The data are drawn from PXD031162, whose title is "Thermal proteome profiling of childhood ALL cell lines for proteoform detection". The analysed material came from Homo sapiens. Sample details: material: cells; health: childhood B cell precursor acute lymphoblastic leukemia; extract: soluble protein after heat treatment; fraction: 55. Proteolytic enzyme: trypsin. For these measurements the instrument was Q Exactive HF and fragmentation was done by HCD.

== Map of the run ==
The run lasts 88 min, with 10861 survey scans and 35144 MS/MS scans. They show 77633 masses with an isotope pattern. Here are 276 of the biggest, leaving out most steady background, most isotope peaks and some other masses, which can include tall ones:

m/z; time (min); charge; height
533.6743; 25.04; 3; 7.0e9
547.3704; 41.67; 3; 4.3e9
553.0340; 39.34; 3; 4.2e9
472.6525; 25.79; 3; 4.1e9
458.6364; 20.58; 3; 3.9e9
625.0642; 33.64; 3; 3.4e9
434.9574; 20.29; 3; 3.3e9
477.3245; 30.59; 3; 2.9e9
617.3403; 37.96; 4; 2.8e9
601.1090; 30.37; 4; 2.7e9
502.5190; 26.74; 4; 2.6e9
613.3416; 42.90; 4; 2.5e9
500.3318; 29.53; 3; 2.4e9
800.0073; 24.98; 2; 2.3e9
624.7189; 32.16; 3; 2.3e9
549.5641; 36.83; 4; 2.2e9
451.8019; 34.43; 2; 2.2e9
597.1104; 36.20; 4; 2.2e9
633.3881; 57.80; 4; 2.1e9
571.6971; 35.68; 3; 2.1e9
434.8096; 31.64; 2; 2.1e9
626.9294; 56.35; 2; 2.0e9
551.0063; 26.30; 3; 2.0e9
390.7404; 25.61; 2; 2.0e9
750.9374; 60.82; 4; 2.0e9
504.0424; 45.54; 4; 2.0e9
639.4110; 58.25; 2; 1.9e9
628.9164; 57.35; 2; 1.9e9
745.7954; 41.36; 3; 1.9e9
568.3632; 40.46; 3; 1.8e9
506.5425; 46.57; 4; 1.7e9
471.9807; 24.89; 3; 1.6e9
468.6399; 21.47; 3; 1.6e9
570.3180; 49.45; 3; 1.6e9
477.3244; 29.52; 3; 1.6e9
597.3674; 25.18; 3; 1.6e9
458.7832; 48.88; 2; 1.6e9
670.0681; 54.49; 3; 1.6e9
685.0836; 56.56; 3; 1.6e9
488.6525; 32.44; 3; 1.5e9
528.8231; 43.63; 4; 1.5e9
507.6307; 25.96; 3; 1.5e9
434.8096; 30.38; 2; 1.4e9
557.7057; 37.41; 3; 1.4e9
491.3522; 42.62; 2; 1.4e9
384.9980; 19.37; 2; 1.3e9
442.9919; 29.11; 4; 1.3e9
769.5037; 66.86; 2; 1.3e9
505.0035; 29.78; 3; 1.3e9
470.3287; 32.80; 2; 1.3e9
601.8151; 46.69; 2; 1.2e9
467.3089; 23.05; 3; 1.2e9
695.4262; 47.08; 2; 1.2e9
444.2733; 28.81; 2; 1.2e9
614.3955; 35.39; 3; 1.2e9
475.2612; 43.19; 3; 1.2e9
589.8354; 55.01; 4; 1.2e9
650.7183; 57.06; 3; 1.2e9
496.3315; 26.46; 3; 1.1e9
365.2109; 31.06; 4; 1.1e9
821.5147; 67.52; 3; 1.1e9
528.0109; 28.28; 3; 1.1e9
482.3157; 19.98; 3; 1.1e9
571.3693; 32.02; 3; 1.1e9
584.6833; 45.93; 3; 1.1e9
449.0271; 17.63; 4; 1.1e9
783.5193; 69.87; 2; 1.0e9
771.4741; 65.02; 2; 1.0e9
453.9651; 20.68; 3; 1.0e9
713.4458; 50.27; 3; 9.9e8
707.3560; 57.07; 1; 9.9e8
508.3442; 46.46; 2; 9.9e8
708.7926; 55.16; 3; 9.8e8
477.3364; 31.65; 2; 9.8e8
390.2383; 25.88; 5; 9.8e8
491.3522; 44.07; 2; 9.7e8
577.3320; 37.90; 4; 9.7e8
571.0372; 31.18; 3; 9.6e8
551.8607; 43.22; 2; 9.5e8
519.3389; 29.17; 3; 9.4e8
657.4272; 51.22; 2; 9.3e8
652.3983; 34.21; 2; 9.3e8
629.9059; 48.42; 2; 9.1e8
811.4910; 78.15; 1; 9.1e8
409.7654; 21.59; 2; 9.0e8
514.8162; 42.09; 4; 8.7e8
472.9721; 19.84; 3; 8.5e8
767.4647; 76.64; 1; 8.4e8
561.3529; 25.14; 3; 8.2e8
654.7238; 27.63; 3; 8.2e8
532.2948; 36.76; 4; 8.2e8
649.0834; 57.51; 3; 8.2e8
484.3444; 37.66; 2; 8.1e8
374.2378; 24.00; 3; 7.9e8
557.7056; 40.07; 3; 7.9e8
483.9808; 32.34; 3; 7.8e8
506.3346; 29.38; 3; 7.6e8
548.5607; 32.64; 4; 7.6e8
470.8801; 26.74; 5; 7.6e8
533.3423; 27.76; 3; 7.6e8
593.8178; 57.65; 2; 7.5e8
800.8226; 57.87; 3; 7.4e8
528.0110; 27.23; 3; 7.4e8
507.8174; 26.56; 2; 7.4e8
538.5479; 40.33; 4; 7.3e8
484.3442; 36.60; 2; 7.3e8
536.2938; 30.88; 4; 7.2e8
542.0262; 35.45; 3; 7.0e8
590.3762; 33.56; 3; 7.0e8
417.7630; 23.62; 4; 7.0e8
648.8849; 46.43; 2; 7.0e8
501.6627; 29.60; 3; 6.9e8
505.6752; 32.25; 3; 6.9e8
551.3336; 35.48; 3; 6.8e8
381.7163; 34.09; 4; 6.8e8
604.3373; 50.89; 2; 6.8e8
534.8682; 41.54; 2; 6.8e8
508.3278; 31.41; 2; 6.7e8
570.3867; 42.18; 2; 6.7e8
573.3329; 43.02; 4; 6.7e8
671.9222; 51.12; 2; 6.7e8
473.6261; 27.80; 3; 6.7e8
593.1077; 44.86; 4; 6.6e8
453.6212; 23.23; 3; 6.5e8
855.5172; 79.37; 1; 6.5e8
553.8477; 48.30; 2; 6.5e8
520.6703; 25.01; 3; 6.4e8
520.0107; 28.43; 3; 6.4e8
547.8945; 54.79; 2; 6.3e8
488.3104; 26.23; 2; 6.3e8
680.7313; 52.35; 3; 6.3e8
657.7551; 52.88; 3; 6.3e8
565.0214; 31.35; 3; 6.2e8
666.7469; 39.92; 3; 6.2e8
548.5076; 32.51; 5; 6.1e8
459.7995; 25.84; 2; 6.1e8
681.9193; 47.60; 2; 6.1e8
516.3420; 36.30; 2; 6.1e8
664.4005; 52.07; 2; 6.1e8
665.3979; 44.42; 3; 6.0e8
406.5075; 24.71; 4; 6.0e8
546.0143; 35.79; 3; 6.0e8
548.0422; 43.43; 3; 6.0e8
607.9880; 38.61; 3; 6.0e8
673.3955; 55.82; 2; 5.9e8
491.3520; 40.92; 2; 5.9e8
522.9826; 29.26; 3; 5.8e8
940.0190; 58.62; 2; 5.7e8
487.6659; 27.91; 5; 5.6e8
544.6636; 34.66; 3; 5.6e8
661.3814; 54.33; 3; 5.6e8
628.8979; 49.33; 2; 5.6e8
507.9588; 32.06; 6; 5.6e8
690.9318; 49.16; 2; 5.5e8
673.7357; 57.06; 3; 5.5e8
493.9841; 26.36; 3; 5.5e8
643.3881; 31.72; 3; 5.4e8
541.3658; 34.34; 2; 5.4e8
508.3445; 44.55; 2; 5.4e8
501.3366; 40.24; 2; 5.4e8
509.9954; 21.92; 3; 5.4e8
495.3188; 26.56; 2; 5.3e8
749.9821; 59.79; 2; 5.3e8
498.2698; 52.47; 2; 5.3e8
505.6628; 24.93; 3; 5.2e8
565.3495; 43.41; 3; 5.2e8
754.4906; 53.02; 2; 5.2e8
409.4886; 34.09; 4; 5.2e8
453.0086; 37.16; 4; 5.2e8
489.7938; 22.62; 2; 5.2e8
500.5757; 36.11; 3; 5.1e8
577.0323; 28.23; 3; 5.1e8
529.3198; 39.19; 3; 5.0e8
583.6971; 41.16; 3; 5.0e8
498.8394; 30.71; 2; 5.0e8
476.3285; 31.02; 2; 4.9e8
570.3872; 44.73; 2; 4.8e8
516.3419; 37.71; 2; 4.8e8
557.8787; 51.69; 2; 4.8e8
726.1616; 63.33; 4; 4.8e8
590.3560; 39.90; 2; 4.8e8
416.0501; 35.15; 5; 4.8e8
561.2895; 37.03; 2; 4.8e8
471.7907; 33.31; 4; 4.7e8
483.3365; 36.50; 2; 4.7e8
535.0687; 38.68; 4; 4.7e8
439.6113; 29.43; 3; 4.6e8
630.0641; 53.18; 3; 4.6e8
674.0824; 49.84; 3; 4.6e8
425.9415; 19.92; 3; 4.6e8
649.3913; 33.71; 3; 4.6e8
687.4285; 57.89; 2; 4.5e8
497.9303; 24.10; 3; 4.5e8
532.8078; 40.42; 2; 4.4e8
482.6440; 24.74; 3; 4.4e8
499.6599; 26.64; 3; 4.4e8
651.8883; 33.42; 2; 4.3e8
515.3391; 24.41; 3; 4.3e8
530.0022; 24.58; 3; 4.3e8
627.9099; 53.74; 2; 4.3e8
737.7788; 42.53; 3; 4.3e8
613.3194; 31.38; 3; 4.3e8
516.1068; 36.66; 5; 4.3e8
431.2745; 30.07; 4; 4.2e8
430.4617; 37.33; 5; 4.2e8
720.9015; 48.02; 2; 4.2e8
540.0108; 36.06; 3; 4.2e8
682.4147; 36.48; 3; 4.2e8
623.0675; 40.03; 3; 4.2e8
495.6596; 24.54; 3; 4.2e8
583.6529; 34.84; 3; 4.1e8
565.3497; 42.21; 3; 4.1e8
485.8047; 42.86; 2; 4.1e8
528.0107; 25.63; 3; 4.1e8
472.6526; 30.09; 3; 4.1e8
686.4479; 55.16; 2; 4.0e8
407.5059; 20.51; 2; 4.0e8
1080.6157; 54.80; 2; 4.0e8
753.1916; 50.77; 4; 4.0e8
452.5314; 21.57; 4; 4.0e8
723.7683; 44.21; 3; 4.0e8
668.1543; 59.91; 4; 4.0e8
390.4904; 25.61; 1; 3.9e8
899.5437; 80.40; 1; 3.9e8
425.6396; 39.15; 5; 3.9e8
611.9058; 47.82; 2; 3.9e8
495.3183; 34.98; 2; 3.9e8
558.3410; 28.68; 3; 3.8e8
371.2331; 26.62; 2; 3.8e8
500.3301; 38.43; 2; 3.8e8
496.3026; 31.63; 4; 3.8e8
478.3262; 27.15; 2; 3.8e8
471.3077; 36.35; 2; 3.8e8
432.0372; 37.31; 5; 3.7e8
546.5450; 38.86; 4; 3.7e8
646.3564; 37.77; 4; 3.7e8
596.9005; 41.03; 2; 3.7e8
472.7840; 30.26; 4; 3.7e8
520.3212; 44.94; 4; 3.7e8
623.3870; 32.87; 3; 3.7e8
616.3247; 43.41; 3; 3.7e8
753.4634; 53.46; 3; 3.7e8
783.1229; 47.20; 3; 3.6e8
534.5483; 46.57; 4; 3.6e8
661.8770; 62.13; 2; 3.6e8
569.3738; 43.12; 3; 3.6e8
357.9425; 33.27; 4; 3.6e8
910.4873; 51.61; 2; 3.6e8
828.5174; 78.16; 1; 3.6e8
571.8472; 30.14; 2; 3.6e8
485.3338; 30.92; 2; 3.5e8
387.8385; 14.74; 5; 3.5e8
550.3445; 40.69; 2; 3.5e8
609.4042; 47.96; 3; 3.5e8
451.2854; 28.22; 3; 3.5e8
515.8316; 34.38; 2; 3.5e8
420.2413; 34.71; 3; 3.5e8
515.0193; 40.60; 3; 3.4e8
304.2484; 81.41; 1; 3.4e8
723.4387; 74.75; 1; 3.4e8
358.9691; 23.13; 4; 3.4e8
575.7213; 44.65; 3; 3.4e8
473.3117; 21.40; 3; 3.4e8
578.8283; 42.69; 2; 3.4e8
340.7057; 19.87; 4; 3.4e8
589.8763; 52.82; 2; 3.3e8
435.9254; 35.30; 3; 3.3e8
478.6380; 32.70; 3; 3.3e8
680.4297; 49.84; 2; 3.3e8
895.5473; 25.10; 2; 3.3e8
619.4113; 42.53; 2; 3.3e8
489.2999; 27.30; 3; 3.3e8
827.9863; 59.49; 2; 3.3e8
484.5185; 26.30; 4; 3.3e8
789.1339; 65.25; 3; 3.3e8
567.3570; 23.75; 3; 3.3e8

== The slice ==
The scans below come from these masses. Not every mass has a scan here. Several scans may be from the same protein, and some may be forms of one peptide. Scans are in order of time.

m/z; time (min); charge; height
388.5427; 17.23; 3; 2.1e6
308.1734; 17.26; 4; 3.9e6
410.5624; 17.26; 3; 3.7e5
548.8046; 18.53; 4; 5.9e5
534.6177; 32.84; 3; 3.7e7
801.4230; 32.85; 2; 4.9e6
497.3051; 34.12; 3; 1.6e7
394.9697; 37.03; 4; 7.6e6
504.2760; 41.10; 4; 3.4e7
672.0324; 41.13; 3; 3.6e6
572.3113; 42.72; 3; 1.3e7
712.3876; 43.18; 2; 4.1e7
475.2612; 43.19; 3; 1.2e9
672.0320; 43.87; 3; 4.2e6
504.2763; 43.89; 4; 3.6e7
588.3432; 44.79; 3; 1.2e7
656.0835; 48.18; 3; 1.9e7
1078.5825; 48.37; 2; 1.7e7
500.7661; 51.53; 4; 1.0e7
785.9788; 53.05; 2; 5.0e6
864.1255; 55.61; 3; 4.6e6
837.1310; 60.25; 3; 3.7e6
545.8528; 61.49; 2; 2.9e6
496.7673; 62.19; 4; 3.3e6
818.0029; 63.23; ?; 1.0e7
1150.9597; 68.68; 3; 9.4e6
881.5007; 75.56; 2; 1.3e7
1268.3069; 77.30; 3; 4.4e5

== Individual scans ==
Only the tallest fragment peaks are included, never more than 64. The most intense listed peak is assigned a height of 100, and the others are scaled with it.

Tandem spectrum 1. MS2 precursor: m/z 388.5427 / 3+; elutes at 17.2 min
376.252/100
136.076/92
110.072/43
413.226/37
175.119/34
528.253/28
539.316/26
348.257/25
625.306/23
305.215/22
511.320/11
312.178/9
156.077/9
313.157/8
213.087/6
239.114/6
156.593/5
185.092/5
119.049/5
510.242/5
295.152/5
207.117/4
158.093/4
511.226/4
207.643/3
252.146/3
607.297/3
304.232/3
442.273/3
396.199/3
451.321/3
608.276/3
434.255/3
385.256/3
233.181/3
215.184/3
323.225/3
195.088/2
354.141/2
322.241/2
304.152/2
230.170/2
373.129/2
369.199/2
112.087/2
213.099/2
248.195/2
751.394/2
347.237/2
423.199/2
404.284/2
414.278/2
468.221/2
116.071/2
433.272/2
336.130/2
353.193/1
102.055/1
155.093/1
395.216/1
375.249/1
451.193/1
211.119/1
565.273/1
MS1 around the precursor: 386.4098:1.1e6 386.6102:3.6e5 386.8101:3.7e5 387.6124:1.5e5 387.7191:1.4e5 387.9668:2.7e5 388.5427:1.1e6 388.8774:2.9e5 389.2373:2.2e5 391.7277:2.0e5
Rank 1: [TMTpro]-AYPDTHR - 99%
Peak assignments:
376.252,b1
136.076,imm. Y
110.072,imm. H
413.226,y3
175.119,y1
528.253,y4
539.316,b2
348.257,a1
625.306,y5
305.215,cleaved tag
511.320,a2
312.178,y2
313.157,y5^2
213.087,int PD
239.114,int TH
156.593,y2^2
185.092,int PD-CO
510.242,y4-H2O
295.152,y2-NH3
207.117,y3^2
158.093,y1-NH3
511.226,y4-NH3
607.297,y5-H2O
396.199,y3-NH3
608.276,y5-NH3
354.141,int DTH
304.152,y5-H2O^2
112.087,imm. R-NH3
751.394,b4
336.130,int DTH-H2O
395.216,y3-H2O
451.193,int PDTH
211.119,int TH-CO

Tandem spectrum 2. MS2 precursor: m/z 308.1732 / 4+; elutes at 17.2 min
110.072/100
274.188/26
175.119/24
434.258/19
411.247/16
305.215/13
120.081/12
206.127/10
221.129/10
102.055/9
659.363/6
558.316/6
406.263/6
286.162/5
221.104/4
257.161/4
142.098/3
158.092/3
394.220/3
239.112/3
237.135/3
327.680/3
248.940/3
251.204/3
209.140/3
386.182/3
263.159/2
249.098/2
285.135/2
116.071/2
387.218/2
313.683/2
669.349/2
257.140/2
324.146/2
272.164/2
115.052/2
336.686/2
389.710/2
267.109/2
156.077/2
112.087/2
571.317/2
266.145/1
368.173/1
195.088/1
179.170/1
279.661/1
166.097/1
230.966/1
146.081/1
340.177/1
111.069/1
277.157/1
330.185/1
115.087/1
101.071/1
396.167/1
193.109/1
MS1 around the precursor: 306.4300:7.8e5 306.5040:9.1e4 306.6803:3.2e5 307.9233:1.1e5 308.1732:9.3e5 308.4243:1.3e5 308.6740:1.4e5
Rank 1: [TMTpro]-EHTFHVR - 99%
Peak assignments:
110.072,imm. H
274.188,y2
175.119,y1
434.258,b1
411.247,y3
305.215,cleaved tag
120.081,imm. F
206.127,y3^2
102.055,imm. E
659.363,y5
558.316,y4
406.263,a1
286.162,b2^2
221.104,int HT-H2O
257.161,y2-NH3
158.092,y1-NH3
394.220,y3-NH3
239.112,int HT
237.135,int HV
327.680,b3-H2O^2
209.140,int HV-CO
386.182,int HTF
285.135,int FH
257.140,int FH-CO
336.686,b3^2
389.710,y6-H2O^2
112.087,imm. R-NH3
571.317,b2
266.145,y6^3
368.173,int HTF-H2O
279.661,y4^2
277.157,b2-H2O^2
330.185,y5^2

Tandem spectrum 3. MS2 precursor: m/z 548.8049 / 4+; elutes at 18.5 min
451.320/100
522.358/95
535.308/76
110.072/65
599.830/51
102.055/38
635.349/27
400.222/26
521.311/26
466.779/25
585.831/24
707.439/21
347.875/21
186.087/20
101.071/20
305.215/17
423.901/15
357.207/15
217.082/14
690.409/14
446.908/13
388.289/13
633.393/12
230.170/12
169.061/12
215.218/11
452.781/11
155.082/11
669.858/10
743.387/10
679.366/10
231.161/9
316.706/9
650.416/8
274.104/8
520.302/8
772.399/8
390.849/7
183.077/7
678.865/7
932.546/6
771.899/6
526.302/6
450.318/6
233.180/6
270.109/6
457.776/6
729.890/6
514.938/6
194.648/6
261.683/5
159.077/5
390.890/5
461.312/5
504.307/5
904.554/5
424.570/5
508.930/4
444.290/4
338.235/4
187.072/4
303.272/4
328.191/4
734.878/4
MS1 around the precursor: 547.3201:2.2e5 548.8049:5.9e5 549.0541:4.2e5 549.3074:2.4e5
Rank 1: [TMTpro]-RPLSSSHEASEGQAK[TMTpro] - 99%
Peak assignments:
451.320,y1
522.358,y2
535.308,b7^2
110.072,imm. H
599.830,b8^2
102.055,imm. E
635.349,b9^2
400.222,b8^3
466.779,b6^2
707.439,y4
186.087,int GQ
101.071,imm. Q
305.215,cleaved tag
423.901,b9^3
357.207,b7^3
217.082,int SE
690.409,y4-NH3
633.393,y3-NH3
169.061,int EG-H2O
669.858,b10-H2O^2
743.387,b11^2
679.366,b10^2 iso1
231.161,b1^2
650.416,y3
274.104,int SEG
772.399,b12^2 iso1
678.865,b10^2
932.546,b6
771.899,b12^2
526.302,b7-H2O^2
457.776,b6-H2O^2
514.938,b12^3
261.683,y2^2
159.077,int AS
461.312,b1
904.554,a6
187.072,int EG
734.878,b11-NH3^2

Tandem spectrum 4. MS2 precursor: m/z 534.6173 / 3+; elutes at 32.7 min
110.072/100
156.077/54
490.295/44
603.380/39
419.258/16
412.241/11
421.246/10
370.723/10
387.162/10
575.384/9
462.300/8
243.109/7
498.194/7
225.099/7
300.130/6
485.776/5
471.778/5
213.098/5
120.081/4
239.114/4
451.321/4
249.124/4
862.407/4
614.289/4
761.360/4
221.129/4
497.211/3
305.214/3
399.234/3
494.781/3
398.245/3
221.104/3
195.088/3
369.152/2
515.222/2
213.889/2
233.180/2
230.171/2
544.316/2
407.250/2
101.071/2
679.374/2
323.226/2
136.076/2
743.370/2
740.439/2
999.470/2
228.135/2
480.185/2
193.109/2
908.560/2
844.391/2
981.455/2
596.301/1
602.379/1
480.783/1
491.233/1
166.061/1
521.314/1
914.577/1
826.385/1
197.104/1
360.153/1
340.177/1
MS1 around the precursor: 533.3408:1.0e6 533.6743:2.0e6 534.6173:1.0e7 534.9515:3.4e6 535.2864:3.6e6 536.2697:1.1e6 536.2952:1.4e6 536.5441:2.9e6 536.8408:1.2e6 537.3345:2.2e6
Rank 1: [TMTpro]-NAIHTFVQSGSH - 99%
Peak assignments:
110.072,imm. H
156.077,y1
490.295,b2
603.380,b3
419.258,b1
412.241,b5-H2O^2
421.246,b5^2
370.723,b4^2
387.162,y4
575.384,a3
462.300,a2
243.109,y2
498.194,y5-NH3
225.099,y2-H2O
300.130,y3
485.776,b6-H2O^2
120.081,imm. F
239.114,int HT
249.124,int TF
862.407,y8
614.289,y6
761.360,y7
221.129,int TF-CO
497.211,y5-H2O
305.214,cleaved tag
494.781,b6^2
221.104,int HT-H2O
369.152,y4-H2O
515.222,y5
544.316,b7^2
101.071,imm. Q
740.439,b4
999.470,y9
228.135,int VQ
844.391,y8-H2O
981.455,y9-H2O
491.233,y9-H2O^2
360.153,int QSGS

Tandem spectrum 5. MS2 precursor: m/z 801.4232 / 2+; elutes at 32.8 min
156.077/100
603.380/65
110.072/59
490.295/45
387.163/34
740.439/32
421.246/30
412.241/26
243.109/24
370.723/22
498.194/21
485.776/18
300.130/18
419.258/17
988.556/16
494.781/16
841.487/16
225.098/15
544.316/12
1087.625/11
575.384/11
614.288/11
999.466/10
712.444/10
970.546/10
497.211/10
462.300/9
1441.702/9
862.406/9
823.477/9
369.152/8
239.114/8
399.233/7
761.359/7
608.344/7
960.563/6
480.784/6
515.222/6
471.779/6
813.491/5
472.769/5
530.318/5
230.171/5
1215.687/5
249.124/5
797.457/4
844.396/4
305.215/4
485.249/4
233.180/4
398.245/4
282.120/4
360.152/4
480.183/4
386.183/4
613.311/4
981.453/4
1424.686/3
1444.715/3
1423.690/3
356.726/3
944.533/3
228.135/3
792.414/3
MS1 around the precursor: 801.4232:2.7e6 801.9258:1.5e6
The same neutral mass as scan 4, at another charge and at about the same time. Shared peaks include scan 4's y2, y3, y4, y5, y6, y7, y8 and y9.
Rank 1: [TMTpro]-NAIHTFVQSGSH - 99%
Peak assignments:
156.077,y1
603.380,b3
110.072,imm. H
490.295,b2
387.163,y4
740.439,b4
243.109,y2
498.194,y5-NH3
485.776,b6-H2O^2
300.130,y3
419.258,b1
988.556,b6
494.781,b6^2
841.487,b5
225.098,y2-H2O
544.316,b7^2
1087.625,b7
575.384,a3
614.288,y6
999.466,y9
712.444,a4
970.546,b6-H2O
497.211,y5-H2O
462.300,a2
862.406,y8
823.477,b5-H2O
369.152,y4-H2O
239.114,int HT
761.359,y7
608.344,b8^2
960.563,a6
515.222,y5
813.491,a5
1215.687,b8
249.124,int TF
844.396,y8-H2O
305.215,cleaved tag
485.249,int HTFV
282.120,y3-H2O
360.152,int QSGS
386.183,int HTF
981.453,y9-H2O
228.135,int VQ
792.414,precursor-H2O^2

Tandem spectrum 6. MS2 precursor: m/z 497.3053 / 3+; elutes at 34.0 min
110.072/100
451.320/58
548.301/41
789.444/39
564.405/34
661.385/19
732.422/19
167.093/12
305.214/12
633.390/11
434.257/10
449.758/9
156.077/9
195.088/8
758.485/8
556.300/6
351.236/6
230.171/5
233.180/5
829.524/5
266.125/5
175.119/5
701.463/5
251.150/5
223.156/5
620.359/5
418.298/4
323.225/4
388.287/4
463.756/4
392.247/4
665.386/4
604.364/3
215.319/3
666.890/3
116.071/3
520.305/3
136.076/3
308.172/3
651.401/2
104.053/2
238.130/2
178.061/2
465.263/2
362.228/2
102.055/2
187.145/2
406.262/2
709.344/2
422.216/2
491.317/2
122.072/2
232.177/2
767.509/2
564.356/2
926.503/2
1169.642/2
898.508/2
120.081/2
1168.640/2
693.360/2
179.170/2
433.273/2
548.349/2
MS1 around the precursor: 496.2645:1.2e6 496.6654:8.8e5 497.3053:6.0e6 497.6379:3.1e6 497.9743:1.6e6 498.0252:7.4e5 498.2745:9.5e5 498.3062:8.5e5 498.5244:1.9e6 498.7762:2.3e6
Rank 1: [TMTpro]-ENIAGHLK[TMTpro] - 99%
Peak assignments:
110.072,imm. H
451.320,y1
548.301,b2
789.444,b5
564.405,y2
661.385,b3
732.422,b4
167.093,int GH-CO
305.214,cleaved tag
633.390,a3
434.257,b1
195.088,int GH
758.485,y4
351.236,y3^2
829.524,y5
266.125,int AGH
701.463,y3
251.150,int HL
223.156,int HL-CO
463.756,b6^2
308.172,int GHL
102.055,imm. E
406.262,a1
926.503,b6
898.508,a6

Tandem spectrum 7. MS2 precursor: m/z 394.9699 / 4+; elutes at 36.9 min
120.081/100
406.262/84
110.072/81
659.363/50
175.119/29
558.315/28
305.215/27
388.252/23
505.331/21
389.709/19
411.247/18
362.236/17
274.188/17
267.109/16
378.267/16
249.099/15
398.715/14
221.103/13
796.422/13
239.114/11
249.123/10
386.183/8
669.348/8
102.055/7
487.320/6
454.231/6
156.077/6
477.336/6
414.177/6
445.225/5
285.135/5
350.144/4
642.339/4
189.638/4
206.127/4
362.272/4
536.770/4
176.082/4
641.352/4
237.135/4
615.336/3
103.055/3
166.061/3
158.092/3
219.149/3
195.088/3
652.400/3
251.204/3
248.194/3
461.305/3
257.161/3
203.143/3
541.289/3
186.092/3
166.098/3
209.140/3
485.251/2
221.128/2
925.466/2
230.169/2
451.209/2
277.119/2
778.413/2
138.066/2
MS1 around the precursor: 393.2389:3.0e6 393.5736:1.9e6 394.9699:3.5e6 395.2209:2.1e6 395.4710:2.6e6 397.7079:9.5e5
Relative to scan 2, this peptide measures about 347.19 Da heavier. Recurring here: that scan's y1, y2, y3, y3^2, y4 and y5.
Rank 1: [TMTpro]-TVFEHTFHVR - 99%
Peak assignments:
120.081,imm. F
406.262,b1
110.072,imm. H
659.363,y5
175.119,y1
558.315,y4
305.215,cleaved tag
505.331,b2
389.709,y6-H2O^2
411.247,y3
274.188,y2
267.109,int EH
378.267,a1
249.099,int EH-H2O
398.715,y6^2
221.103,int HT-H2O
796.422,y6
239.114,int HT
249.123,int TF
386.183,int HTF
102.055,imm. E
487.320,b2-H2O
454.231,y7-H2O^2
477.336,a2
414.177,int FEH
285.135,int FH
642.339,y5-NH3
206.127,y3^2
536.770,y8^2
641.352,y5-H2O
237.135,int HV
158.092,y1-NH3
652.400,b3
257.161,y2-NH3
541.289,y4-NH3
209.140,int HV-CO
485.251,int TFHV
221.128,int TF-CO
925.466,y7
277.119,int FE
778.413,y6-H2O

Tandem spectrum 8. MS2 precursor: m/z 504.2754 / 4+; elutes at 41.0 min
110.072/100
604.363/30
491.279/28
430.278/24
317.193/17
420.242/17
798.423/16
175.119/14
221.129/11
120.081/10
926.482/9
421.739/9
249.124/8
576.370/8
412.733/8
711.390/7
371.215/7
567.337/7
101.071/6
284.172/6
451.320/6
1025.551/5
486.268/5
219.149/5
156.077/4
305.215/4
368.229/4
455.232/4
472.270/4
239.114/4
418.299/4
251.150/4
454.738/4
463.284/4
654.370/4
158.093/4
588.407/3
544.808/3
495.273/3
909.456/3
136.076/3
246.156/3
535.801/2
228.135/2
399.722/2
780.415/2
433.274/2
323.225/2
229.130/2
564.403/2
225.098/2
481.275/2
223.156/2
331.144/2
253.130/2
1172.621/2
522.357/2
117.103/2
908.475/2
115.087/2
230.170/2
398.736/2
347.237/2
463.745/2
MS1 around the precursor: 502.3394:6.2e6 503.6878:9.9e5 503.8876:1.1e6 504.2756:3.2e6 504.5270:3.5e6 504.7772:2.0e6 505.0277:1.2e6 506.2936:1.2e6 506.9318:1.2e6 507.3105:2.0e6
Rank 1: [TMTpro]-N[Deamidated]AIHTFVQSGSHLAAR - 99%
Peak assignments:
110.072,imm. H
604.363,b3
491.279,b2
430.278,y4
317.193,y3
420.242,b1
798.423,y8
175.119,y1
221.129,int TF-CO
120.081,imm. F
926.482,y9
421.739,b5^2
249.124,int TF
576.370,a3
412.733,b5-H2O^2
711.390,y7
371.215,b4^2
567.337,y5
101.071,imm. Q
284.172,y5^2
1025.551,y10
486.268,b6-H2O^2
305.215,cleaved tag
455.232,y9-NH3^2
239.114,int HT
251.150,int IH
454.738,y9-H2O^2
463.284,a2
654.370,y6
158.093,y1-NH3
544.808,b7^2
495.273,b6^2
909.456,y9-NH3
246.156,y2
535.801,b7-H2O^2
228.135,int VQ
780.415,y8-H2O
229.130,y2-NH3
225.098,int SH
223.156,int IH-CO
1172.621,y11
908.475,y9-H2O
463.745,y9^2

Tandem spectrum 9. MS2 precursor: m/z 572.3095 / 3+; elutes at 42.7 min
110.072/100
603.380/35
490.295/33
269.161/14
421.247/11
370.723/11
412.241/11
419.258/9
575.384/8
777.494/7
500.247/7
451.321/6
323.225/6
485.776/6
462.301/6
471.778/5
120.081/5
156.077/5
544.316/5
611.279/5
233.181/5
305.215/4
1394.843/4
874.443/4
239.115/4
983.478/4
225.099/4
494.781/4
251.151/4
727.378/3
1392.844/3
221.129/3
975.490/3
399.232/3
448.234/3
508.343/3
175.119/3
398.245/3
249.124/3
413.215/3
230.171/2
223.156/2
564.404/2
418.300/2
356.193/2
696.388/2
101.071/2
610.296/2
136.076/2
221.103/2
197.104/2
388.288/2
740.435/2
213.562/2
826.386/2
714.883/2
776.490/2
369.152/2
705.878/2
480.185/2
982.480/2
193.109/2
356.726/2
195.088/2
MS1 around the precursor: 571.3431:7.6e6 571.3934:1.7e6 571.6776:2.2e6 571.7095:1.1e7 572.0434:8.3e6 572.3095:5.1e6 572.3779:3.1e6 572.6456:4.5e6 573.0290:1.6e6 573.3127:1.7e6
Relative to scan 5, this peptide measures about 113.07 Da heavier. Shared peaks include scan 5's b1, b2, b3, b4, b6^2 and b7^2. Moved by the same mass: that scan's y2 to 356.193 (y3 here), y3 to 413.215 (y4 here), y4 to 500.247 (y5 here), y6 to 727.378 (y7 here), y7 to 874.443 (y8 here).
Rank 1: [TMTpro]-NAIHTFVQSGSHL - 90%
Peak assignments:
110.072,imm. H
603.380,b3
490.295,b2
269.161,y2
421.247,b5^2
370.723,b4^2
412.241,b5-H2O^2
419.258,b1
575.384,a3
500.247,y5
485.776,b6-H2O^2
462.301,a2
120.081,imm. F
544.316,b7^2
611.279,y6-NH3
305.215,cleaved tag
874.443,y8
239.115,int HT
225.099,int SH
494.781,b6^2
251.151,y2-H2O
727.378,y7
221.129,int TF-CO
975.490,y9
249.124,int TF
413.215,y4
356.193,y3
101.071,imm. Q
610.296,y6-H2O
221.103,int HT-H2O
197.104,int SH-CO
740.435,b4
714.883,b11-H2O^2
369.152,int SGSH

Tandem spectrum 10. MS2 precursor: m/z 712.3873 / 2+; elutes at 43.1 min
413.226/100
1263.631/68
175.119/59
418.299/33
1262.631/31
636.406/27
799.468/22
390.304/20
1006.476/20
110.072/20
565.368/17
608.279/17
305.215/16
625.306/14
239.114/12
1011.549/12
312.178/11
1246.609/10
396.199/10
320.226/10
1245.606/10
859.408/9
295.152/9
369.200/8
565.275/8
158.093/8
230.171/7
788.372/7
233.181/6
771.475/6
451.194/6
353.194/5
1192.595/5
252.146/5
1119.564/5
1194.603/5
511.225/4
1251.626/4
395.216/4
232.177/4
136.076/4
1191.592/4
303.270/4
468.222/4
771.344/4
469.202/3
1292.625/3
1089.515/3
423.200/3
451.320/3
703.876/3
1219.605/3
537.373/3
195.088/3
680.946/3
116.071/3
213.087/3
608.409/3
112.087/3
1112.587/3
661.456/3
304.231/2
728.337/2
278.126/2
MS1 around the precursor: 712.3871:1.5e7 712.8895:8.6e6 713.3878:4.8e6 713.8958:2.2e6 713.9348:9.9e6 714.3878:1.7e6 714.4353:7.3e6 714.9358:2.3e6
Relative to scan 1, the neutral mass is about 260.15 Da heavier. The peaks in common include scan 1's y1, y2, y3 and y5. Shifted by that mass: scan 1's b1 to 636.406 (b3 here), b2 to 799.468 (b4 here), b4 to 1011.549 (b6 here).
Rank 1: [TMTpro]-LFAYPDTHR - 99%
Peak assignments:
413.226,y3
175.119,y1
418.299,b1
636.406,b3
799.468,b4
390.304,a1
1006.476,y8
110.072,imm. H
565.368,b2
608.279,y5-NH3
305.215,cleaved tag
625.306,y5
239.114,int TH
1011.549,b6
312.178,y2
396.199,y3-NH3
859.408,y7
295.152,y2-NH3
158.093,y1-NH3
788.372,y6
771.475,a4
451.194,int PDTH
511.225,y4-NH3
395.216,y3-H2O
136.076,imm. Y
771.344,y6-NH3
703.876,precursor-NH3^2
537.373,a2
213.087,int PD
608.409,a3
112.087,imm. R-NH3
1112.587,b7

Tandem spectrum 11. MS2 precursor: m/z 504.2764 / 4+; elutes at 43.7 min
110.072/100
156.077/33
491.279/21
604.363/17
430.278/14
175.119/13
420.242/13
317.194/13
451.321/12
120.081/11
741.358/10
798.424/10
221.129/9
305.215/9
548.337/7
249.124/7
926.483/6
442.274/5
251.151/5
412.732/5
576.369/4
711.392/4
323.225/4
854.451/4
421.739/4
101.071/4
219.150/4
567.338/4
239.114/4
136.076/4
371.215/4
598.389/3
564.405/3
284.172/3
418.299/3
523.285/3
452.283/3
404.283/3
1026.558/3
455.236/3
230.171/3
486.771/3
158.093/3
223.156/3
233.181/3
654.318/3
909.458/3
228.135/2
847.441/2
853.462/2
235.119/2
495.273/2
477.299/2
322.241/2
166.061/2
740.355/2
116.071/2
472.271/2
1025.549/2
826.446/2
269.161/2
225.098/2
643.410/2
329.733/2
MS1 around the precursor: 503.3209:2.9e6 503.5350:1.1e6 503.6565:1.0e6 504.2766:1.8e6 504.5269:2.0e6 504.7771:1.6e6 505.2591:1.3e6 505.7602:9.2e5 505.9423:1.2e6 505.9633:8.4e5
The same precursor as scan 8, but 3 min later. Shared peaks include that scan's y3, y4, y5, y5^2, y7, y8, y9 and y10.
Rank 1: [TMTpro]-N[Deamidated]AIHTFVQSGSHLAAR - 99%
Peak assignments:
110.072,imm. H
491.279,b2
604.363,b3
430.278,y4
175.119,y1
420.242,b1
317.194,y3
120.081,imm. F
798.424,y8
221.129,int TF-CO
305.215,cleaved tag
249.124,int TF
926.483,y9
251.151,int IH
412.732,b5-H2O^2
576.369,a3
711.392,y7
421.739,b5^2
101.071,imm. Q
567.338,y5
239.114,int HT
371.215,b4^2
284.172,y5^2
455.236,y9-NH3^2
158.093,y1-NH3
223.156,int IH-CO
909.458,y9-NH3
228.135,int VQ
495.273,b6^2
1025.549,y10
225.098,int SH

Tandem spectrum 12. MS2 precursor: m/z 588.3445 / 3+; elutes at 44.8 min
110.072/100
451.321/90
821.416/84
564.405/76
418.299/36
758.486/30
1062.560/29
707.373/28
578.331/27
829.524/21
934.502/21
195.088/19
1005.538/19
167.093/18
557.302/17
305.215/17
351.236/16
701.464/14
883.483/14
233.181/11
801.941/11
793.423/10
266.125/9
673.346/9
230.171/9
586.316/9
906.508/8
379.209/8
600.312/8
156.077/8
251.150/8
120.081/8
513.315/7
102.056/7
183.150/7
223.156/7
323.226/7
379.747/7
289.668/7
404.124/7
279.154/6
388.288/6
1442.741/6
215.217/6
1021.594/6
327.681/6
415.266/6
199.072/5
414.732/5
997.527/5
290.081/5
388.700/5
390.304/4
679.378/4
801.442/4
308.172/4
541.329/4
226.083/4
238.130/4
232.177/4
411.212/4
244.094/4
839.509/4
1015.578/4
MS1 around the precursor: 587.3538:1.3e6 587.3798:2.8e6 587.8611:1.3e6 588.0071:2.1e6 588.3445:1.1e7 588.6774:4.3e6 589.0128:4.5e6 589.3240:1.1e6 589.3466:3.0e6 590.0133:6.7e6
Relative to scan 6, the neutral mass is about 273.12 Da heavier. The peaks in common include scan 6's y1, y2, y3, y3^2, y4 and y5. Shifted by that mass: scan 6's b1 to 707.373 (b3 here), b2 to 821.416 (b4 here), b3 to 934.502 (b5 here), b4 to 1005.538 (b6 here), b5 to 1062.560 (b7 here).
Rank 1: [TMTpro]-LC[Carbamidomethyl]ENIAGHLK[TMTpro] - 99%
Peak assignments:
110.072,imm. H
451.321,y1
821.416,b4
564.405,y2
418.299,b1
758.486,y4
1062.560,b7
707.373,b3
578.331,b2
829.524,y5
934.502,b5
195.088,int GH
1005.538,b6
167.093,int GH-CO
305.215,cleaved tag
351.236,y3^2
701.464,y3
793.423,a4
266.125,int AGH
906.508,a5
379.209,int IAGH
600.312,b8^2
251.150,int HL
102.056,imm. E
223.156,int HL-CO
379.747,y4^2
404.124,int C[Carbamidomethyl]EN
415.266,y5^2
290.081,int C[Carbamidomethyl]E
390.304,a1
679.378,a3
308.172,int GHL
226.083,int EN-H2O
244.094,int EN

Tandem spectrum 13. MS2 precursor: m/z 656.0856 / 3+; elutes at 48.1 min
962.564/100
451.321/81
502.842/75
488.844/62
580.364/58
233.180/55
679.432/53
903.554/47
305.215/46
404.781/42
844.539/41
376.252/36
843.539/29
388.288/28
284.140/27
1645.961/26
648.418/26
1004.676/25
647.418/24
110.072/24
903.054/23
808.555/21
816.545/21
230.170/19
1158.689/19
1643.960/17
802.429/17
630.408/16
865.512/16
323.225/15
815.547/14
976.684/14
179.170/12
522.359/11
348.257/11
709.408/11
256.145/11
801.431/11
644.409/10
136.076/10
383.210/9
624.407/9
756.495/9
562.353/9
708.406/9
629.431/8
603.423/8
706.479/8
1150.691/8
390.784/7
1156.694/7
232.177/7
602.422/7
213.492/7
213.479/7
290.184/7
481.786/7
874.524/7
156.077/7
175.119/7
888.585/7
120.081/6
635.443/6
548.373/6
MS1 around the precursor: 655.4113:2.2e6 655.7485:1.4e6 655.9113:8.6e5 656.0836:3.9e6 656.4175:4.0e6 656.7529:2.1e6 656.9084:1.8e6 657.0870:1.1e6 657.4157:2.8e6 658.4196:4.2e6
Rank 1: [TMTpro]-AK[TMTpro]PVPWVEK[TMTpro] - 99%
Peak assignments:
962.564,y5
451.321,y1
502.842,b4^2
580.364,y2
679.432,y3
305.215,cleaved tag
404.781,b2^2
376.252,b1
284.140,int PW
1004.676,b4
808.555,b2
1158.689,y7
865.512,y4
976.684,a4
348.257,a1
256.145,int PW-CO
644.409,b6^2
383.210,int VPW
562.353,y2-H2O
629.431,int K[TMTpro]PV
481.786,y5^2
888.585,b3-NH3

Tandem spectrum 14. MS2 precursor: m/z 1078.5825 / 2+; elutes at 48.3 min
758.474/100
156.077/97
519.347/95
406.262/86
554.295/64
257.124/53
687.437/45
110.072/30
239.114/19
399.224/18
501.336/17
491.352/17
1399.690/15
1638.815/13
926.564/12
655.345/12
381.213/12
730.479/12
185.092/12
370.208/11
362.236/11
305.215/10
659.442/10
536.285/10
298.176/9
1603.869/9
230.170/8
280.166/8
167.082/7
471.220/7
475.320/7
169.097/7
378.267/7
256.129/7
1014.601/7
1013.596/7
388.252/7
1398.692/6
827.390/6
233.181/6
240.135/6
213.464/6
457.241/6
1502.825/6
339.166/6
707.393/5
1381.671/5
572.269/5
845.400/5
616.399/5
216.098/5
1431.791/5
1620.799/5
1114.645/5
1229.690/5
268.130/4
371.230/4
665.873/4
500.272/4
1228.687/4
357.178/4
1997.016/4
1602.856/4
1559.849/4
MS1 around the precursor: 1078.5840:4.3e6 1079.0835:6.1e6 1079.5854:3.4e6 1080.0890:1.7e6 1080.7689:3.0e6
Rank 1: [TMTpro]-TLPAAPASTNTTATPSLTH - 99%
Peak assignments:
758.474,b5
156.077,y1
519.347,b2
406.262,b1
554.295,y5
257.124,y2
687.437,b4
110.072,imm. H
239.114,y2-H2O
399.224,int TPSL
501.336,b2-H2O
491.352,a2
926.564,b7
655.345,y6
730.479,a5
185.092,int PS
370.208,y3
305.215,cleaved tag
659.442,a4
536.285,y5-H2O
298.176,int PSL
280.166,int PSL-H2O
167.082,int PS-H2O
471.220,int PASTN
169.097,int PA
378.267,a1
256.129,int PAS
1014.601,b8 iso1
1013.596,b8
1398.692,y14
240.135,int PAA
457.241,y4
1381.671,y14-NH3
572.269,int PASTNT
616.399,b3
216.098,int TN
1620.799,y17-NH3
1114.645,b9
1229.690,b10 iso1
1228.687,b10
357.178,int PAST
1602.856,b14

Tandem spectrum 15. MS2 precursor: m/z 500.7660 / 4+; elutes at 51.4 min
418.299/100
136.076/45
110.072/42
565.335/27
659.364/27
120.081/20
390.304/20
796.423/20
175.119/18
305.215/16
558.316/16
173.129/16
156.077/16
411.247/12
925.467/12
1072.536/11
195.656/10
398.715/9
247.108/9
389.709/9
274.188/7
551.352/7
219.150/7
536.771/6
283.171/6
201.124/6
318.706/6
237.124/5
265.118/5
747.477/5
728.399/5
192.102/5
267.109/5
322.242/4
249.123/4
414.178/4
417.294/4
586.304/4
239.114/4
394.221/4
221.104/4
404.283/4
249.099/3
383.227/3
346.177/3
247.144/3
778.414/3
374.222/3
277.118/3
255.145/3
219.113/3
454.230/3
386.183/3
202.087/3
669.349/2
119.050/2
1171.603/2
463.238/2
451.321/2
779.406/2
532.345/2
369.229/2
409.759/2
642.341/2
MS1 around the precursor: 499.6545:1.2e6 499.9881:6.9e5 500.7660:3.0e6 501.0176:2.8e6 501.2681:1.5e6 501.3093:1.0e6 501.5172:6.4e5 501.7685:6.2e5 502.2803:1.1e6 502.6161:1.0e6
Against scan 7, this peptide measures about 423.18 Da heavier. The peaks in common include that scan's y2, y3, y4, y5, y6, y6^2, y7 and y8^2.
Rank 1: [TMTpro]-IM[Oxidation]YTVFEHTFHVR - 99%
Peak assignments:
418.299,b1
136.076,imm. Y
110.072,imm. H
565.335,b2
659.364,y5
120.081,imm. F
390.304,a1
796.423,y6
175.119,y1
305.215,cleaved tag
558.316,y4
173.129,int TV-CO
411.247,y3
925.467,y7
1072.536,y8
398.715,y6^2
247.108,int YT-H2O
389.709,y6-H2O^2
274.188,y2
219.150,int VF-CO
536.771,y8^2
201.124,int TV
237.124,int YT-CO
265.118,int YT
728.399,b3
267.109,int EH
249.123,int TF
414.178,int FEH
586.304,y9^2
239.114,int HT
394.221,y3-NH3
221.104,int HT-H2O
249.099,int EH-H2O
247.144,int VF
778.414,y6-H2O
277.118,int FE
454.230,y7-H2O^2
386.183,int HTF
1171.603,y9
463.238,y7^2
642.341,y5-NH3

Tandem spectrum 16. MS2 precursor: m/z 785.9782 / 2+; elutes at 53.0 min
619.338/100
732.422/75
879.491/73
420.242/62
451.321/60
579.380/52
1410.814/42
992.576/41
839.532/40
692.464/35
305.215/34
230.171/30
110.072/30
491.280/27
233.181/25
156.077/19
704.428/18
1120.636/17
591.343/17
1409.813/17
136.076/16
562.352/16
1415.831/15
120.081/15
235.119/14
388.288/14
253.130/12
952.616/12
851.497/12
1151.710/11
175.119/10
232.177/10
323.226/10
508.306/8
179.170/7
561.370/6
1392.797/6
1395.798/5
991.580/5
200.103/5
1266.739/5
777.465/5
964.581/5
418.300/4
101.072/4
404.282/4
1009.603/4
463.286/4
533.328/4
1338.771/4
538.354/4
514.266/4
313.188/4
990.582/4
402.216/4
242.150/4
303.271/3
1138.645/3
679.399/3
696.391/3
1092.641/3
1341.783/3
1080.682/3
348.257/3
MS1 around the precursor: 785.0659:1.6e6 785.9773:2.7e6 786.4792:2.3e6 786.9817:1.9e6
Rank 1: [TMTpro]-DAQIFIQK[TMTpro] - 50%; [TMTpro]-DAQLFIQK[TMTpro] - 50%
The sequence fits with Ile and with Leu.
Peak assignments for the first candidate:
619.338,b3
732.422,b4
879.491,b5
420.242,b1
451.321,y1
579.380,y2
992.576,b6
839.532,y4
692.464,y3
305.215,cleaved tag
491.280,b2
704.428,a4
1120.636,b7
591.343,a3
562.352,y2-NH3
120.081,imm. F
952.616,y5
851.497,a5
1151.710,y7
561.370,y2-H2O
200.103,int AQ
777.465,precursor-NH3^2
964.581,a6
101.072,imm. Q
463.286,a2
313.188,int AQI
242.150,int QI
1092.641,a7
1080.682,y6

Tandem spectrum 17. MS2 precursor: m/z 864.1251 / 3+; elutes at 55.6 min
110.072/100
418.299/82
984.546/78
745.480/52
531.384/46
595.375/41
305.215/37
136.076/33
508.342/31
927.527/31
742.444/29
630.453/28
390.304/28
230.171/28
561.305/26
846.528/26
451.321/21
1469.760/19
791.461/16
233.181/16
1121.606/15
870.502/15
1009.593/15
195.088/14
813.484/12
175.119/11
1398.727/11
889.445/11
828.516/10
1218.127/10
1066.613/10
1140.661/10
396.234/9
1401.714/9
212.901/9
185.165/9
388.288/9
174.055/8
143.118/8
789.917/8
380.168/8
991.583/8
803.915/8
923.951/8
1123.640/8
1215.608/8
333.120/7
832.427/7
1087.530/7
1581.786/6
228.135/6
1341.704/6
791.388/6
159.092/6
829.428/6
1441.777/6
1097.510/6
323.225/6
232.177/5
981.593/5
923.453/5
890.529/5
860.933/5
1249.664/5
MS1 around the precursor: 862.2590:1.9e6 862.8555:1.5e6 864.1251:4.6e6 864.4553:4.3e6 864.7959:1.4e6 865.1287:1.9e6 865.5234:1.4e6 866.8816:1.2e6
Rank 1: [TMTpro]-IIVDTYGGW[Dioxidation]GAHGGGAFSGK[TMTpro] - 90%
Peak assignments:
110.072,imm. H
418.299,b1
984.546,y8
745.480,b4
531.384,b2
595.375,y3
305.215,cleaved tag
136.076,imm. Y
508.342,y2
927.527,y7
742.444,y4
630.453,b3
390.304,a1
561.305,y9^2
846.528,b5
451.321,y1
1469.760,b11
1121.606,y9
870.502,y6
1009.593,b6
195.088,int HG
813.484,y5
1398.727,b10
889.445,b15^2
828.516,b5-H2O
1066.613,b7
991.583,b6-H2O
803.915,b12^2
923.951,y16^2 iso1
1123.640,b8
333.120,int GGW[Dioxidation]
832.427,b13^2
1581.786,y14
1341.704,b9
791.388,y14^2
159.092,imm. W
1441.777,a11
981.593,a6
923.453,y16^2
860.933,b14^2
1249.664,y11

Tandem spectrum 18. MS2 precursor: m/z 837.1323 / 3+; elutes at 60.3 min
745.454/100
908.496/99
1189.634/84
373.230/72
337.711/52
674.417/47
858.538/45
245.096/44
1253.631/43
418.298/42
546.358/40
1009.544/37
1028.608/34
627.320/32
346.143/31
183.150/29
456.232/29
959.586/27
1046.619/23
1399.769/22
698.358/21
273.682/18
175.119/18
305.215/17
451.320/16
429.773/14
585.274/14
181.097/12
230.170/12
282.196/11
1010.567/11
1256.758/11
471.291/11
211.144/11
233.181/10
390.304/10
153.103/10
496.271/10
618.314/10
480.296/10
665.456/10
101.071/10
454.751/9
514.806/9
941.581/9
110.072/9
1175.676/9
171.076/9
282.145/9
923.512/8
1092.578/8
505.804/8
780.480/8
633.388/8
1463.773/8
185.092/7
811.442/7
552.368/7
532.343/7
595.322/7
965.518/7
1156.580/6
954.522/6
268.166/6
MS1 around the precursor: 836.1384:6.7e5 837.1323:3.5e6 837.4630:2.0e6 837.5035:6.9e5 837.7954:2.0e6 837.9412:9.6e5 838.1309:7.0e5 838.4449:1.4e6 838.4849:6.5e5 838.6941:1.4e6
Rank 1: [TMTpro]-IQQALTSPLPM[Oxidation]TPILEGSHR - 99%
Peak assignments:
745.454,b4
908.496,y8
1189.634,y11-CH4SO
674.417,b3
858.538,b5
245.096,int PM[Oxidation]
1253.631,y11
418.298,b1
546.358,b2
1009.544,y9
1028.608,b7-H2O
627.320,y11^2
346.143,int PM[Oxidation]T
183.150,int PL-CO
456.232,y4
959.586,b6
1046.619,b7
1399.769,y13-CH4SO
698.358,y6
175.119,y1
305.215,cleaved tag
585.274,y5
1256.758,b9
211.144,int PL
390.304,a1
496.271,y9-H2O^2
618.314,y11-H2O^2
101.071,imm. Q
454.751,y8^2
941.581,b6-H2O
110.072,imm. H
1092.578,y10-CH4SO
1463.773,y13
185.092,int SP
811.442,y7
595.322,y11-CH4SO^2
1156.580,y10

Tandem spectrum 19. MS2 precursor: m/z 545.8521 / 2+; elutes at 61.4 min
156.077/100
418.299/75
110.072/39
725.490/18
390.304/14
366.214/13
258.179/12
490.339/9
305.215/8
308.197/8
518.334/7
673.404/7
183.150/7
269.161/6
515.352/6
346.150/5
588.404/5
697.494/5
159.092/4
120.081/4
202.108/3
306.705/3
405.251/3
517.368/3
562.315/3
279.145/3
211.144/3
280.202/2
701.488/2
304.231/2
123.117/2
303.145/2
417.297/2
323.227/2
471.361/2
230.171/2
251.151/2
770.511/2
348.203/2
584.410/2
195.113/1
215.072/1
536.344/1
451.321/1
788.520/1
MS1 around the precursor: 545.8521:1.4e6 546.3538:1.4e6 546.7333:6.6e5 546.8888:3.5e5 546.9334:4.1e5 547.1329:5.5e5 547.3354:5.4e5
Rank 1: [TMTpro]-LPPLPLH - 95%
Peak assignments:
156.077,y1
418.299,b1
110.072,imm. H
725.490,b4
390.304,a1
366.214,y3
305.215,cleaved tag
308.197,int PPL
518.334,int PPLPL
673.404,y6
183.150,int PL-CO
269.161,y2
515.352,b2
697.494,a4
405.251,int PPLP
211.144,int PL
251.151,y2-H2O
348.203,y3-H2O
584.410,a3
195.113,int PP

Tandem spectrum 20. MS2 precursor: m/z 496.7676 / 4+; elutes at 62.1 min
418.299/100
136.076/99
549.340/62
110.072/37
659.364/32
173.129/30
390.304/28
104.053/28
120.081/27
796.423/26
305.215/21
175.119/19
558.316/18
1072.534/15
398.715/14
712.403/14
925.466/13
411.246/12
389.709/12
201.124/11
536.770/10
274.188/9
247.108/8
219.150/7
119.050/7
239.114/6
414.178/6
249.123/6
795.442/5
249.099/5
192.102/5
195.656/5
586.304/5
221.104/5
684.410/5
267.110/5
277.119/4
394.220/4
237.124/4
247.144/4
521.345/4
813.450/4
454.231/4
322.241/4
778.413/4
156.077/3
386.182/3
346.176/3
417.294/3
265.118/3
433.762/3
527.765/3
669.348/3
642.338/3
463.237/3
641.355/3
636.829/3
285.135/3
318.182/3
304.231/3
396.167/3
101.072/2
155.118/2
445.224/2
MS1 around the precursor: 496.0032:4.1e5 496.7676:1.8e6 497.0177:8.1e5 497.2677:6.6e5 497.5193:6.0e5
Relative to scan 15, the neutral mass is about 15.99 Da lighter. Recurring here: that scan's y5, y6, y6^2, y7, y7^2, y8, y8^2 and y9^2. Moved by the same mass: that scan's b2 to 549.340, b3 to 712.403.
Rank 1: [TMTpro]-IMYTVFEHTFHVR - 99%
Peak assignments:
418.299,b1
136.076,imm. Y
549.340,b2
110.072,imm. H
659.364,y5
173.129,int TV-CO
390.304,a1
104.053,imm. M
120.081,imm. F
796.423,y6
305.215,cleaved tag
175.119,y1
558.316,y4
1072.534,y8
398.715,y6^2
712.403,b3
925.466,y7
411.246,y3
389.709,y6-H2O^2
201.124,int TV
536.770,y8^2
274.188,y2
247.108,int YT-H2O
219.150,int VF-CO
239.114,int HT
414.178,int FEH
249.123,int TF
795.442,b4-H2O
249.099,int EH-H2O
586.304,y9^2
221.104,int HT-H2O
684.410,a3
267.110,int EH
277.119,int FE
394.220,y3-NH3
237.124,int YT-CO
247.144,int VF
521.345,a2
813.450,b4
454.231,y7-H2O^2
778.413,y6-H2O
386.182,int HTF
265.118,int YT
527.765,y8-H2O^2
642.338,y5-NH3
463.237,y7^2
641.355,y5-H2O
636.829,y10^2
285.135,int FH
396.167,int FEH-H2O

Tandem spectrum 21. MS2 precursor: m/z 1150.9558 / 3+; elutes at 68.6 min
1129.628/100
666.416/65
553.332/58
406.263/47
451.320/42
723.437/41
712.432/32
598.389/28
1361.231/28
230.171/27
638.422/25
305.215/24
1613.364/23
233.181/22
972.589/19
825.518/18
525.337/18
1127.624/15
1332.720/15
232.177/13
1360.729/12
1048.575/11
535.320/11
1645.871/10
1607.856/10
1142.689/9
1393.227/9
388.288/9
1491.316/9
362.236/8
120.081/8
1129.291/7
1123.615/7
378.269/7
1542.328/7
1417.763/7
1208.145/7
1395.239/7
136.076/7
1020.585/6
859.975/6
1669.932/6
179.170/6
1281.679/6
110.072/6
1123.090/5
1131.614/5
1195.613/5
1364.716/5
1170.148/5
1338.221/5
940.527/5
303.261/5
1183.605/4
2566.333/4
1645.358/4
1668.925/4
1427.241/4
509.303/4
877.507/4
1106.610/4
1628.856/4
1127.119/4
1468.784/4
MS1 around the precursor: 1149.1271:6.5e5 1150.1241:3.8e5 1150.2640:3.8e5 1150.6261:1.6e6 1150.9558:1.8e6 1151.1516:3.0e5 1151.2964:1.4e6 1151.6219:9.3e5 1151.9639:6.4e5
Rank 1: [TMTpro]-TFIGPGGNM[Oxidation]PGYLRPETAQ[Deamidated]GIFLNFK[TMTpro] - 75%
Peak assignments:
1129.628,precursor-CH4SO^3
666.416,b3
553.332,b2
406.263,b1
451.320,y1
723.437,b4
712.432,y3
598.389,y2
1361.231,y23-CH4SO^2
638.422,a3
305.215,cleaved tag
972.589,y5
825.518,y4
525.337,a2
1332.720,y22-CH4SO^2
1048.575,b8
535.320,b2-H2O
1142.689,y7
1393.227,y23^2
120.081,imm. F
378.269,a1
136.076,imm. Y
1020.585,a8
1669.932,y12
1131.614,b9-CH4SO
1195.613,b9
1364.716,y22^2
1183.605,b20^2
1427.241,b24^2
877.507,b6

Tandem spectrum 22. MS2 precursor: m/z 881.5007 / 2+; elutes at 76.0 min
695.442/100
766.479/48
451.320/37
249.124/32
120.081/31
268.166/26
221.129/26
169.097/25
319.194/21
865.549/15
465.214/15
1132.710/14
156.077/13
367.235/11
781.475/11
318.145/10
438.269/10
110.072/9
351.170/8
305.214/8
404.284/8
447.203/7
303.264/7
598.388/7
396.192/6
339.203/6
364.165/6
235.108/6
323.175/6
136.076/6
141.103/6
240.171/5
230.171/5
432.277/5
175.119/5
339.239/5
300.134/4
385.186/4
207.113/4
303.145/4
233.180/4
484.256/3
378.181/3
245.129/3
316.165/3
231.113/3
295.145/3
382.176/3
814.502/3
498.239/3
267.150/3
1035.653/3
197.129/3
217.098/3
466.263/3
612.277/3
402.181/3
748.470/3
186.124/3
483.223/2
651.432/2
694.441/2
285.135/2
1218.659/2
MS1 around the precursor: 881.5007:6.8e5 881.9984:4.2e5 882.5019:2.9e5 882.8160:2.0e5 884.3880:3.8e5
Rank 1: TFFSFPAVVAPFK[TMTpro] - 99%
Peak assignments:
695.442,y3
766.479,y4
451.320,y1
249.124,b2
120.081,imm. F
268.166,int PAV
221.129,a2
169.097,int PA
865.549,y5
465.214,b4-H2O
1132.710,y8
367.235,int PAVV
438.269,int PAVVA
305.214,cleaved tag
598.388,y2
396.192,b3
364.165,int FFS-H2O
235.108,int FS
141.103,int PA-CO
207.113,int FS-CO
378.181,b3-H2O
245.129,int FP
316.165,int FPA
231.113,b2-H2O
295.145,int FF
382.176,int FFS
267.150,int FF-CO
1035.653,y7
217.098,int FS-H2O
612.277,b5-H2O
748.470,y4-H2O
483.223,b4

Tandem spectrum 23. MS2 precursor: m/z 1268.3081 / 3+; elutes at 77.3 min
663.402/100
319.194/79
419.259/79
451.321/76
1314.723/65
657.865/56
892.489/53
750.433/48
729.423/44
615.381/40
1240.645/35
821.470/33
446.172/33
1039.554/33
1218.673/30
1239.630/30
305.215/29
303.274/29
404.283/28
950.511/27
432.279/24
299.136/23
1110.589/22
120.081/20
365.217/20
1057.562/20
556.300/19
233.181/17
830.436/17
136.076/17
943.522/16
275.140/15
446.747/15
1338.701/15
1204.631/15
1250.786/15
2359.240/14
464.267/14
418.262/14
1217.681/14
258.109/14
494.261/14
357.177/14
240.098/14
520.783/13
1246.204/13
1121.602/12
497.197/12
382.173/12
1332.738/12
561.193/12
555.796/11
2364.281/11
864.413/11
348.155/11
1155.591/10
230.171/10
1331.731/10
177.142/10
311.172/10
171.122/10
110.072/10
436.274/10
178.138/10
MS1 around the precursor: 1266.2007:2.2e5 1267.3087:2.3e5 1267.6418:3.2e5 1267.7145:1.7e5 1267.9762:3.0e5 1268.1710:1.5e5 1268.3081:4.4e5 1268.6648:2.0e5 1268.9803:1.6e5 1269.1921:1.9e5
Rank 1: [TMTpro]-NPVNYFAEVEQIAFDPSNM[Oxidation]PPGIEASPDK[TMTpro] with an M+2 precursor - 95%
Peak assignments:
663.402,y3
419.259,b1
451.321,y1
1314.723,y10
657.865,y10^2
892.489,b5
750.433,y4
729.423,b4
615.381,b3
821.470,y5
446.172,int PSNM[Oxidation]
1039.554,b6
1239.630,b8
305.215,cleaved tag
950.511,y6
299.136,int PSN
1110.589,b7
120.081,imm. F
365.217,int PPGI
136.076,imm. Y
1338.701,b9
1217.681,y9
258.109,int EQ
494.261,int PPGIE
357.177,int VEQ
240.098,int EQ-H2O
382.173,int YFA
348.155,int FAE
311.172,int PVN

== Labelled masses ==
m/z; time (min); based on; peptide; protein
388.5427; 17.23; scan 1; [TMTpro]-AYPDTHR; CAT
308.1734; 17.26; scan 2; [TMTpro]-EHTFHVR; GARS1
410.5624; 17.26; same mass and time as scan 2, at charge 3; [TMTpro]-EHTFHVR; GARS1
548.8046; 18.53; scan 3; [TMTpro]-RPLSSSHEASEGQAK[TMTpro]; PHACTR4
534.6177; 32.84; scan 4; [TMTpro]-NAIHTFVQSGSH; CAT
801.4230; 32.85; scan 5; [TMTpro]-NAIHTFVQSGSH; CAT
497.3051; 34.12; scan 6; [TMTpro]-ENIAGHLK[TMTpro]; CAT
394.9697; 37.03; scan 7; [TMTpro]-TVFEHTFHVR; GARS1
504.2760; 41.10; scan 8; [TMTpro]-N[Deamidated]AIHTFVQSGSHLAAR; CAT
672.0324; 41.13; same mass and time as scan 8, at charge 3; [TMTpro]-N[Deamidated]AIHTFVQSGSHLAAR; CAT
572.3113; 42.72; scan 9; [TMTpro]-NAIHTFVQSGSHL; CAT
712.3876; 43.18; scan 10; [TMTpro]-LFAYPDTHR; CAT
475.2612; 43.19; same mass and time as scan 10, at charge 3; [TMTpro]-LFAYPDTHR; CAT
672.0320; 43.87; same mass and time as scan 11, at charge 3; [TMTpro]-N[Deamidated]AIHTFVQSGSHLAAR; CAT
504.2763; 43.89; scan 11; [TMTpro]-N[Deamidated]AIHTFVQSGSHLAAR; CAT
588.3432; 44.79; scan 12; [TMTpro]-LC[Carbamidomethyl]ENIAGHLK[TMTpro]; CAT
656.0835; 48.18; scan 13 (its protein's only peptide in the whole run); [TMTpro]-AK[TMTpro]PVPWVEK[TMTpro]; RFC4 (rests on one peptide)
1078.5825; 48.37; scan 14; [TMTpro]-TLPAAPASTNTTATPSLTH; PHACTR4
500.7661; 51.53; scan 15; [TMTpro]-IM[Oxidation]YTVFEHTFHVR; GARS1
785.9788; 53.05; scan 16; [TMTpro]-DAQIFIQK[TMTpro] (I or L uncertain); CAT
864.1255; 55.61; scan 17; [TMTpro]-IIVDTYGGW[Dioxidation]GAHGGGAFSGK[TMTpro]; MAT2A (or a close relative)
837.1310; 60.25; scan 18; [TMTpro]-IQQALTSPLPM[Oxidation]TPILEGSHR; PHACTR4
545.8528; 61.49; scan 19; [TMTpro]-LPPLPLH; PHACTR4 (or a close relative)
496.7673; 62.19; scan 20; [TMTpro]-IMYTVFEHTFHVR; GARS1
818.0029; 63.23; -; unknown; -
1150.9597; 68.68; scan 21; [TMTpro]-TFIGPGGNM[Oxidation]PGYLRPETAQ[Deamidated]GIFLNFK[TMTpro] (uncertain); GARS1, if the peptide is right
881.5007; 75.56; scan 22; TFFSFPAVVAPFK[TMTpro]; GARS1
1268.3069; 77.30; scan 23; [TMTpro]-NPVNYFAEVEQIAFDPSNM[Oxidation]PPGIEASPDK[TMTpro] with an M+2 precursor; CAT

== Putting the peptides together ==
- Scans 1, 4, 5, 6, 8, 9, 10, 11, 12, 16 and 23: 9 peptides of Catalase (CAT, P04040). These scans cover residues 321-349, 355-363, 459-476 and 507-522 of its 527 residues.
- Scans 2, 7, 15, 20 and 22: 4 peptides of Glycine--tRNA ligase (GARS1, P41250). These scans cover residues 584-596 and 603-615 of its 739 residues. Scan 21 may belong here too.
- Scans 3, 14, 18 and 19: 4 peptides of Phosphatase and actin regulator 4 (PHACTR4, Q8IZ21). These scans cover residues 173-187, 233-251, 412-418 and 421-440 of its 702 residues. 1 of the peptides could also come from a close relative.